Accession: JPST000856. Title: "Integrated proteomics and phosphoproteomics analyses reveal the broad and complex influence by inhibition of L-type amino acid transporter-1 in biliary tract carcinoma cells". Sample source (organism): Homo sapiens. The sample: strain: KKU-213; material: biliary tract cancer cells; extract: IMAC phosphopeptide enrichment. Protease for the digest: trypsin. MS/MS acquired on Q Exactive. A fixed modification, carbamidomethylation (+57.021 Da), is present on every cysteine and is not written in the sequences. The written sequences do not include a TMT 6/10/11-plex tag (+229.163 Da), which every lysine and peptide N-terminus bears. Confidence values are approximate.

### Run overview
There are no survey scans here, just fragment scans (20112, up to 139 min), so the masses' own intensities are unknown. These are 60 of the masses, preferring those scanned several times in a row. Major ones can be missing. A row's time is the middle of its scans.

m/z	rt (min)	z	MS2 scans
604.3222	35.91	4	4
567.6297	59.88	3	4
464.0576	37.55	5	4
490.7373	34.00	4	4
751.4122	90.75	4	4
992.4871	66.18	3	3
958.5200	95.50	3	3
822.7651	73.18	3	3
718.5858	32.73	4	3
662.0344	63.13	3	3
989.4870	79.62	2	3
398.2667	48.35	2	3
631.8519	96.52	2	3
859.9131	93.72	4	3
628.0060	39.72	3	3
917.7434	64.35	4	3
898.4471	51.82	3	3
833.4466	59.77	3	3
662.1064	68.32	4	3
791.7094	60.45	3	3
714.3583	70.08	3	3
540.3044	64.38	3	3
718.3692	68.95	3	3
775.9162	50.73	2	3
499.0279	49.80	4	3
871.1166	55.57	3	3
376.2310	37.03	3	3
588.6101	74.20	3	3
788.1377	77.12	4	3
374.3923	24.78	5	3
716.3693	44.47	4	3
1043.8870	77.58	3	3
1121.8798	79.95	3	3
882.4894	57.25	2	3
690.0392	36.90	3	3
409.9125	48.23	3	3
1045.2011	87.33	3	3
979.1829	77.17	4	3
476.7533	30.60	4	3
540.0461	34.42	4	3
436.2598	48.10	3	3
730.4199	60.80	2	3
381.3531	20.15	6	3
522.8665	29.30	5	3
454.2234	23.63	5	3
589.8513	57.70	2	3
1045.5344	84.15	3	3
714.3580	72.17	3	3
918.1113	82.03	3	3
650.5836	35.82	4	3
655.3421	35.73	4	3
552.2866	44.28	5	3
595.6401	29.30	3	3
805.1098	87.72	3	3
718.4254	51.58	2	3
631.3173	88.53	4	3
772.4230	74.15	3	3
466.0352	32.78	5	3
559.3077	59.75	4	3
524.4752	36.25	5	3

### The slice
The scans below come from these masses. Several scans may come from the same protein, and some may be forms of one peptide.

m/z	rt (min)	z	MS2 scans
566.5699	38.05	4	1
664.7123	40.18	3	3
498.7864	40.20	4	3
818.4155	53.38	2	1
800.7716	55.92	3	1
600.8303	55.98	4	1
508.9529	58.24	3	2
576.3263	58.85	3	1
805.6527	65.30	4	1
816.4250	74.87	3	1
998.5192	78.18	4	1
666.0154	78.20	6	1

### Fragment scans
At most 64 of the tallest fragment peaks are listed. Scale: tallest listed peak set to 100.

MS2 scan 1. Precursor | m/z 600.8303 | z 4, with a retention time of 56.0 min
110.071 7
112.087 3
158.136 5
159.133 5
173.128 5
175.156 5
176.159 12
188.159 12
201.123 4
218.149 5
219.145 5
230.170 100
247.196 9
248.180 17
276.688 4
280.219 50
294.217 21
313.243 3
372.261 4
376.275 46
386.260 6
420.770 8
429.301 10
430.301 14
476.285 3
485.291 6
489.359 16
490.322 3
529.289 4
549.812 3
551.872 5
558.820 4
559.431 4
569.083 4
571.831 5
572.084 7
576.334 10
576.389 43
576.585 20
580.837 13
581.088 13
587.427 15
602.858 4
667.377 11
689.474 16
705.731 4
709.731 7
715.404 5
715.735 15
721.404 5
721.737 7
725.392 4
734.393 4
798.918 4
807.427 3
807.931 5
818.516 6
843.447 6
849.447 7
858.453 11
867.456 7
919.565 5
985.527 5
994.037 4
Fragment ions:
112.087: imm(R-17)
230.170: tag ion
294.217: b1^2
376.275: y1
386.260: b3^2
420.770: b4-98^2
485.291: b5-98^2
489.359: y2
549.812: b6-98^2
559.431: a1
576.334: parent-98^4
576.389: y3
576.585: parent-98^4 iso1
587.427: b1
602.858: y8^2
667.377: y9^2
689.474: y4
807.427: b10-98^2
807.931: b10-98^2 iso1
818.516: y5
858.453: y13-98^2
919.565: y6
Rank 1: KPSS[Phospho]EERETEISLK
Confidence in the match: good, 85%
Runners-up: KPS[Phospho]SEERETEISLK - speculative, 10%
These differ only in where the modification sits.
From: PC4 and SFRS1-interacting protein (PSIP1, O75475)

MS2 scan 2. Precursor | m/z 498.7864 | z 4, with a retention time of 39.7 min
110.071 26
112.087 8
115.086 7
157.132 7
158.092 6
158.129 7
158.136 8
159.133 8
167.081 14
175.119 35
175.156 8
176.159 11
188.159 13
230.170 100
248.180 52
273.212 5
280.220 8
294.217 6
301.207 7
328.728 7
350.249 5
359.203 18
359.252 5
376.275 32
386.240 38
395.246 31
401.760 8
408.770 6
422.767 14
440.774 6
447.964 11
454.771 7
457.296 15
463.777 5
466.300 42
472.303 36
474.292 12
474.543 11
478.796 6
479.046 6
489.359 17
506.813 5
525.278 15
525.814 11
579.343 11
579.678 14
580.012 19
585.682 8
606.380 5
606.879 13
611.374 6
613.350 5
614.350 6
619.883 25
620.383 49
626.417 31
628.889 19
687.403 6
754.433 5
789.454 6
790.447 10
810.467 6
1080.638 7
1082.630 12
Fragment ions:
112.087: imm(R-17)
158.092: y1-17
175.119: y1
230.170: tag ion
273.212: a1
301.207: b1
359.203: y3
422.767: b4^2
457.296: b7^3
474.292: parent-98^4
474.543: parent-98^4 iso1
506.813: b6^2
525.278: y5-98
525.814: y8-98^2
Rank 1: AGKEPAKPS[Phospho]PSR
Confidence in the match: good, 90%
From: RalA-binding protein 1 (RALBP1, Q15311)

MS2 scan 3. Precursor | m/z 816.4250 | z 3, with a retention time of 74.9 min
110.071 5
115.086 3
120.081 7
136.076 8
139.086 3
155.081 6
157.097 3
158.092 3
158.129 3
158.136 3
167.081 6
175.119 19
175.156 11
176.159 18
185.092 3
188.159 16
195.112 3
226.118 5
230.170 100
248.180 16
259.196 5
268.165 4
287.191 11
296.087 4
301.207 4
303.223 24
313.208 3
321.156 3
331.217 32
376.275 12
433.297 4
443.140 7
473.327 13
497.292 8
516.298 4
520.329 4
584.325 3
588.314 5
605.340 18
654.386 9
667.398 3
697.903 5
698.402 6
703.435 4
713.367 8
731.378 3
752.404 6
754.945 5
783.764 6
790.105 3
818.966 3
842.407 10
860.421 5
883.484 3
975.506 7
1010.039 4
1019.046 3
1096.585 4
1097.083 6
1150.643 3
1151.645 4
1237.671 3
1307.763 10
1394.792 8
Fragment ions:
120.081: imm(F)
136.076: imm(Y)
158.092: y1-17
175.119: y1
230.170: tag ion
268.165: internal PGL
303.223: a1
321.156: y2-17
331.217: b1
497.292: b3-98
584.325: b4-98
588.314: y5-17
605.340: y5
654.386: y9^2
697.903: y10^2
698.402: y10^2 iso1
703.435: internal PTKF
713.367: b5-98
752.404: y6
783.764: parent-98^3
818.966: y12^2
842.407: b6-98
883.484: y13^2
1010.039: y16-98^2
1307.763: y9
1394.792: y10
Rank 1: TPS[Phospho]SEEISPTKFPGLYR
Confidence in the match: fair, 70%
Runners-up: TPSS[Phospho]EEISPTKFPGLYR - speculative, 25%
These differ only in where the modification sits.
From: RalA-binding protein 1 (RALBP1, Q15311)

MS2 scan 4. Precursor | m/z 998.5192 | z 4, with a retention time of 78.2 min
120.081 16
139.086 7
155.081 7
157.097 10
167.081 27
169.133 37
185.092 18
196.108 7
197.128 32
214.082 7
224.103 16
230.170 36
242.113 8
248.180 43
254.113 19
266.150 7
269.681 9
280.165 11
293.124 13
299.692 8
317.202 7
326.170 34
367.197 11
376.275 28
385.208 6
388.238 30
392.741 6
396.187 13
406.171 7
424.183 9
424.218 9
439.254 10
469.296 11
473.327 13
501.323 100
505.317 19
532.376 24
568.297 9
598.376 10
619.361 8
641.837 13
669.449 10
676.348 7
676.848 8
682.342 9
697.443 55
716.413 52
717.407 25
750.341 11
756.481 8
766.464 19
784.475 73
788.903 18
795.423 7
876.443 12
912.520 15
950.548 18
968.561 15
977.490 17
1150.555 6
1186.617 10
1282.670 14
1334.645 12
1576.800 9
Fragment ions:
155.081: internal PG
157.097: internal SP-28
167.081: internal SP-18
169.133: internal PV-28
185.092: internal SP
197.128: internal PV
230.170: tag ion
317.202: b1
326.170: internal PVE
376.275: y1
385.208: internal SPSI
388.238: b2
439.254: internal PVEI
473.327: a3
501.323: b3
532.376: y2
568.297: internal PVEIE
598.376: b4
641.837: y9^2
669.449: a5
676.348: y10-98^2
676.848: y10-98^2 iso1
682.342: internal PVEIEN
697.443: b5
756.481: a6
766.464: b6-18
784.475: b6
788.903: y12-98^2
912.520: y5
950.548: b8-18
968.561: b8
1282.670: y9
1576.800: y12-98
Rank 1: SALPVSPSISSAPVPVEIENLPQS[Phospho]PGTDQHDRK
Confidence in the match: fair, 65%
Runners-up: SALPVSPSISSAPVPVEIENLPQS[Phospho]PGTDHQDRK - speculative, 20%
These differ by one swap of neighbours.
From: Band 4.1-like protein 5 (EPB41L5, Q9HCM4), if the peptide is right

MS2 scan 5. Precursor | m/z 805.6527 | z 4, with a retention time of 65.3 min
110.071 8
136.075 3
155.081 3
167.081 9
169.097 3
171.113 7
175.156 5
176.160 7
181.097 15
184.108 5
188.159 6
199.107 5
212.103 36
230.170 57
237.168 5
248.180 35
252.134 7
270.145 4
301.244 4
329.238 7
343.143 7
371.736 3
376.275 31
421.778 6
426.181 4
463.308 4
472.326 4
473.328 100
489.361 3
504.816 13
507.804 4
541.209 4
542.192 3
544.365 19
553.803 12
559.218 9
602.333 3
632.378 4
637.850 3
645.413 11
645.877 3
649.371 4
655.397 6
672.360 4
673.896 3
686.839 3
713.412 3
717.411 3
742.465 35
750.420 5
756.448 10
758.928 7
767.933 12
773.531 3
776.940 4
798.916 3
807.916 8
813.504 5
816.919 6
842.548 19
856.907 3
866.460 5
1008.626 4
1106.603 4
Fragment ions:
169.097: internal PA
171.113: internal PT-28
181.097: internal PT-18
184.108: internal PN-28
199.107: internal PT
212.103: internal PN
230.170: tag ion
237.168: y2^2
252.134: internal APT-18
270.145: internal APT
301.244: a1
329.238: b1
343.143: internal PNM
371.736: y5^2
376.275: y1
421.778: b4-98^2
473.328: y2
544.365: y3
553.803: b6-98^2
559.218: internal PNMTD
602.333: b7-98^2
637.850: b8-98^2
645.413: y4
686.839: b8^2
742.465: y5
773.531: b3
813.504: y6
842.548: b4-98
1106.603: b6-98
Rank 1: VSKS[Phospho]PS[Phospho]PASTSTVPNMTDAPTAPK as its M+1 isotope
Confidence in the match: good, 95%
From: Little elongation complex subunit 2 (ICE2, Q659A1)

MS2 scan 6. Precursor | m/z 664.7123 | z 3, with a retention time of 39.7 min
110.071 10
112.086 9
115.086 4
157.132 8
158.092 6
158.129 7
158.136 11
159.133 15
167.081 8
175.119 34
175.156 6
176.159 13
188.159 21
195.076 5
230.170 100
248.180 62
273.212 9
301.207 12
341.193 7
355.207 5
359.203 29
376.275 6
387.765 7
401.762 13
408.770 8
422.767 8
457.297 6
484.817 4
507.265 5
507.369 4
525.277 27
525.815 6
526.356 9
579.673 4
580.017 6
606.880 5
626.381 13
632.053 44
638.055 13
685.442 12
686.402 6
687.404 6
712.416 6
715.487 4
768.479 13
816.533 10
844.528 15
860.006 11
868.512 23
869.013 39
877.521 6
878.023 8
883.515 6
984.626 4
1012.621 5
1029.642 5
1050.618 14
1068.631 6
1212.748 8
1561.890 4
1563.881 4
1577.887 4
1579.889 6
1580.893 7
The same neutral mass as scan 2, in a different charge state and at about the same time. The peaks in common include scan 2's b1, b4^2, y1 and y3.
Fragment ions:
112.086: imm(R-17)
158.092: y1-17
175.119: y1
230.170: tag ion
273.212: a1
301.207: b1
341.193: y3-18
359.203: y3
422.767: b4^2
525.277: y5-98
525.815: y8-98^2
526.356: internal PAK
632.053: parent-98^3
685.442: b7^2
715.487: b3
768.479: b9-98^2
816.533: a4
844.528: b4
984.626: a6
1012.621: b6
1050.618: y8-98
Rank 1: AGKEPAKPS[Phospho]PSR
Confidence in the match: firm, 99%
From: RalA-binding protein 1 (RALBP1, Q15311)

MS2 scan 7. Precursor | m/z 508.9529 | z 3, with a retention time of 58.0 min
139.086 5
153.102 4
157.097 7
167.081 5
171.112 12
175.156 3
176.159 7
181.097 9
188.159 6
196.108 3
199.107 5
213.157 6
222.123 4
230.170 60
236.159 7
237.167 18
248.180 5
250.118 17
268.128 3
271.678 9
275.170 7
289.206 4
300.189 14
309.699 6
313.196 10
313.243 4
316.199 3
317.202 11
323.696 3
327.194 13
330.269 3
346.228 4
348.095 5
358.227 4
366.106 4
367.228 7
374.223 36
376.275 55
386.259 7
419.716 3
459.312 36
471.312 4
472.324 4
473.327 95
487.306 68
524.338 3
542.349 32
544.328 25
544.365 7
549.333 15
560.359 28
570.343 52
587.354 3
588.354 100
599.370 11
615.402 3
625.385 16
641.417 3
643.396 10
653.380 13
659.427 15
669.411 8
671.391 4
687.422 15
Fragment ions:
171.112: internal GL
181.097: internal PT-18
199.107: internal PT
230.170: tag ion
237.167: y2^2
271.678: y3-98^2
289.206: a1
317.202: b1
346.228: a2
348.095: internal PTS[Phospho]-18
366.106: internal PTS[Phospho]
374.223: b2
376.275: y1
419.716: y5^2
459.312: a3
473.327: y2
487.306: b3
542.349: y3-98
560.359: a4
570.343: b4-18
588.354: b4
643.396: y4-98
659.427: a5
669.411: b5-18
687.422: b5
Rank 1: SGLTVPTS[Phospho]PK
Confidence in the match: tentative, 50%
Runners-up: SGLTVPT[Phospho]SPK - tentative, 45%
These differ only in where the modification sits.
From: Programmed cell death protein 4 (PDCD4, Q53EL6)

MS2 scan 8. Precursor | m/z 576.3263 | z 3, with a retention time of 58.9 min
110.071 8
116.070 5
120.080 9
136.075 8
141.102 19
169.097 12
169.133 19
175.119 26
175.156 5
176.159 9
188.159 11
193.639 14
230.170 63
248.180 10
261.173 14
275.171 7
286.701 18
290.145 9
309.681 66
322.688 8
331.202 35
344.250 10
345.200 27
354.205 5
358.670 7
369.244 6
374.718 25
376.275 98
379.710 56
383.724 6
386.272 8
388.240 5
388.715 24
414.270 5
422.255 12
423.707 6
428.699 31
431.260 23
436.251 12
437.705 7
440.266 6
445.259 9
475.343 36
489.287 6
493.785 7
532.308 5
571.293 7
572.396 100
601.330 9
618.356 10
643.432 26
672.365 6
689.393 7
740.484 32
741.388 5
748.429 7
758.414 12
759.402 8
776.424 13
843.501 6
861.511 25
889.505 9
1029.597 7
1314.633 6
Fragment ions:
136.075: imm(Y)
141.102: internal PA-28
169.097: internal PA
193.639: b1^2
230.170: tag ion
275.171: b2^2
286.701: y3^2
309.681: b3-98^2
345.200: b4-98^2
358.670: b3^2
376.275: y1
386.272: b1
388.715: b5-98^2
428.699: b5-18^2
437.705: b5^2
445.259: b6-98^2
475.343: y2
493.785: b7-98^2
532.308: b2-17
572.396: y3
618.356: b3-98
643.432: y4
689.393: b4-98
740.484: y5
776.424: b5-98
889.505: b6-98
Rank 1: RYS[Phospho]ASLPAPVK
Confidence in the match: firm, 99%
From: Tetratricopeptide repeat protein 39B (TTC39B, Q5VTQ0)

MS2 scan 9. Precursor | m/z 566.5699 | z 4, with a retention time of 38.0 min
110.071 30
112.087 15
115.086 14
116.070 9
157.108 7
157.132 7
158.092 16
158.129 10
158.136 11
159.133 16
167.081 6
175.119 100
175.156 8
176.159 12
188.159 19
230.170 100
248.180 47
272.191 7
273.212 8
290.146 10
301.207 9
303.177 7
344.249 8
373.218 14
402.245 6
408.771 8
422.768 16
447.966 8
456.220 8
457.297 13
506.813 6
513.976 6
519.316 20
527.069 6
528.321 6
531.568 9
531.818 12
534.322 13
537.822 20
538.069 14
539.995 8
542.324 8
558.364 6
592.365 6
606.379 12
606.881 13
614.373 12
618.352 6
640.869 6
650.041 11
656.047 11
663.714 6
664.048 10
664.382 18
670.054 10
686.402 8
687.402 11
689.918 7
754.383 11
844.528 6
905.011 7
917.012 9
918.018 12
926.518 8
Fragment ions:
112.087: imm(R-17)
157.108: y1-18
158.092: y1-17
175.119: y1
230.170: tag ion
273.212: a1
290.146: y2
301.207: b1
422.768: b4^2
456.220: internal PSRD
457.297: b7^3
506.813: b6^2
844.528: b4
Rank 1: AGKEPAKPS[Phospho]PSRDR
Confidence in the match: tentative, 45%
Runners-up: AGKEPAKPSPS[Phospho]RDR - tentative, 45%
These differ only in where the modification sits.
From: RalA-binding protein 1 (RALBP1, Q15311)

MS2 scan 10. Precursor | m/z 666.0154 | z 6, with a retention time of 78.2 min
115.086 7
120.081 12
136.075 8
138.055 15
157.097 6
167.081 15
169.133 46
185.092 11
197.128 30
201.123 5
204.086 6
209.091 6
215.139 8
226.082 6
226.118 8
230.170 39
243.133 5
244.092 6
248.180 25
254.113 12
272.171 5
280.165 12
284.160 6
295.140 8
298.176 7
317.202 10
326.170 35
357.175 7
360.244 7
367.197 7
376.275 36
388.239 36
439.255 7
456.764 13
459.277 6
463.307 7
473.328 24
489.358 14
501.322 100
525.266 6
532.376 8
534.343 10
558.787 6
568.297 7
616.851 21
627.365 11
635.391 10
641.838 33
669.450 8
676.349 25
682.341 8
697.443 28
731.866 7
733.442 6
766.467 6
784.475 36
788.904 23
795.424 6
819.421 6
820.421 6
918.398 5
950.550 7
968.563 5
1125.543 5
Fragment ions:
157.097: internal SP-28
167.081: internal SP-18
169.133: internal PV-28
185.092: internal SP
197.128: internal PV
201.123: internal SI
215.139: internal EI-28
226.082: internal EN-18
226.118: internal PQ
230.170: tag ion
243.133: internal EI
244.092: internal EN
280.165: internal PSI-18
284.160: internal PVS
298.176: internal PSI
317.202: b1
326.170: internal PVE
357.175: internal IEN
360.244: a2
376.275: y1
388.239: b2
439.255: internal PVEI
456.764: y5^2
473.328: a3
501.322: b3
532.376: y2
568.297: internal PVEIE
641.838: y9^2
669.450: a5
676.349: y10-98^2
682.341: internal PVEIEN
697.443: b5
766.467: b6-18
784.475: b6
788.904: y12-98^2
950.550: b8-18
968.563: b8
Rank 1: SALPVSPSISSAPVPVEIENLPQS[Phospho]PGTDQHDRK
Confidence in the match: good, 90%
From: Band 4.1-like protein 5 (EPB41L5, Q9HCM4)

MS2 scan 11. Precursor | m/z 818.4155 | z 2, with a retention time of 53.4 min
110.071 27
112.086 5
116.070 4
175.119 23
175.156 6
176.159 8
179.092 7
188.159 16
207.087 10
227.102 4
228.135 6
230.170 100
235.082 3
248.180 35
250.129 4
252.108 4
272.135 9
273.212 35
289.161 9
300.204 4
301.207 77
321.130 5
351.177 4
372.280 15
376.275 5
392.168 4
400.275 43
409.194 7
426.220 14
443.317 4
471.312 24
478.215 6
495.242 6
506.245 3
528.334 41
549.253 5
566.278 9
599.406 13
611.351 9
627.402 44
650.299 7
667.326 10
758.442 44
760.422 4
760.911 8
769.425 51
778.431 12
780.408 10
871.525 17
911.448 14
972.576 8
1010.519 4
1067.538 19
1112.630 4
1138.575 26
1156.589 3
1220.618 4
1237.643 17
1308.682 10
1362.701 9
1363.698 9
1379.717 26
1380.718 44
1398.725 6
Fragment ions:
110.071: imm(H)
112.086: imm(R-17)
175.119: y1
228.135: internal VAG
230.170: tag ion
252.108: internal HN
272.135: y2-17
273.212: a1
289.161: y2
301.207: b1
372.280: a2
400.275: b2
409.194: y3-17
426.220: y3
443.317: a3
471.312: b3
495.242: y4-98
528.334: b4
566.278: y5-98
599.406: a5
627.402: b5
667.326: y6-98
758.442: b6
769.425: parent-98^2
780.408: y7-98
871.525: b7
911.448: y8-98
972.576: b8
1010.519: y9-98
1067.538: y10-98
1112.630: b10-98
1138.575: y11-98
1237.643: y12-98
Rank 1: AVAGVMITAS[Phospho]HNR
Confidence in the match: firm, 99%
From: Glucose 1,6-bisphosphate synthase (PGM2L1, Q6PCE3)

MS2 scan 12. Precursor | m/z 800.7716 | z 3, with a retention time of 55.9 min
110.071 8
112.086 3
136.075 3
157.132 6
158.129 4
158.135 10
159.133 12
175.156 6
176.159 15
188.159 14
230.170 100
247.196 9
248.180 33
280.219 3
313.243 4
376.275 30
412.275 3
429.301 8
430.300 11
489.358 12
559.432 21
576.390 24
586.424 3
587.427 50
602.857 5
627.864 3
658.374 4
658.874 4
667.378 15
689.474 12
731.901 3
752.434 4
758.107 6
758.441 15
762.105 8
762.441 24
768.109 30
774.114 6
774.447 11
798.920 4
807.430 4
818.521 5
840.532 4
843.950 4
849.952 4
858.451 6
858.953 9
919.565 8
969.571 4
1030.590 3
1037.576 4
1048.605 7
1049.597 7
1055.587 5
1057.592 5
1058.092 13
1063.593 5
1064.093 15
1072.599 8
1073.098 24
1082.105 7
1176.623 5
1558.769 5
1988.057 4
The same neutral mass as scan 1, at another charge and at about the same time. Recurring here: that scan's y1, y2, y3, y4, y5, y6, y8^2 and y9^2.
Fragment ions:
112.086: imm(R-17)
230.170: tag ion
376.275: y1
489.358: y2
559.432: a1
576.390: y3
587.427: b1
602.857: y8^2
627.864: b7-98^2
658.374: y9-18^2
658.874: y9-18^2 iso1
667.378: y9^2
689.474: y4
731.901: y10^2
768.109: parent-98^3
807.430: b10-98^2
818.521: y5
840.532: b4-98
858.451: y13-98^2
858.953: y13-98^2 iso1
919.565: y6
969.571: b5-98
1030.590: y7-18
1048.605: y7
Rank 1: KPSS[Phospho]EERETEISLK
Confidence in the match: tentative, 55%
Runners-up: KPS[Phospho]SEERETEISLK - tentative, 45%
These differ only in where the modification sits.
From: PC4 and SFRS1-interacting protein (PSIP1, O75475)

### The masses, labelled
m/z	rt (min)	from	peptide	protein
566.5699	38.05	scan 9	AGKEPAKPS[Phospho]PSRDR (site uncertain)	RALBP1
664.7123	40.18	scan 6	AGKEPAKPS[Phospho]PSR	RALBP1
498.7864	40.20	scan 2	AGKEPAKPS[Phospho]PSR	RALBP1
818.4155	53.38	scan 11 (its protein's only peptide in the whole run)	AVAGVMITAS[Phospho]HNR	PGM2L1 (rests on one peptide)
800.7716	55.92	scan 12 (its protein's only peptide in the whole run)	KPSS[Phospho]EERETEISLK (site uncertain)	PSIP1 (rests on one peptide)
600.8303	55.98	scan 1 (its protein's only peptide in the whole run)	KPSS[Phospho]EERETEISLK (site uncertain)	PSIP1 (rests on one peptide)
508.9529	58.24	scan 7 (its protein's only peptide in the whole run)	SGLTVPTS[Phospho]PK (site uncertain)	PDCD4 (rests on one peptide)
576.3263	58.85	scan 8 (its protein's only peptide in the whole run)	RYS[Phospho]ASLPAPVK	TTC39B (rests on one peptide)
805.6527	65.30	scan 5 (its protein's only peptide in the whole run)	VSKS[Phospho]PS[Phospho]PASTSTVPNMTDAPTAPK as its M+1 isotope	ICE2 (rests on one peptide)
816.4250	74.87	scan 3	TPS[Phospho]SEEISPTKFPGLYR (site uncertain)	RALBP1
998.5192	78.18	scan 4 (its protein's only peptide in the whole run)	SALPVSPSISSAPVPVEIENLPQS[Phospho]PGTDQHDRK (uncertain)	EPB41L5, if the peptide is right (rests on one peptide)
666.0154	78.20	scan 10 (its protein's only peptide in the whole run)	SALPVSPSISSAPVPVEIENLPQS[Phospho]PGTDQHDRK	EPB41L5 (rests on one peptide)

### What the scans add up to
- Scans 2, 3, 6 and 9: 3 peptides of RalA-binding protein 1 (RALBP1, Q15311). These scans cover residues 27-43 and 637-650 of its 655 residues.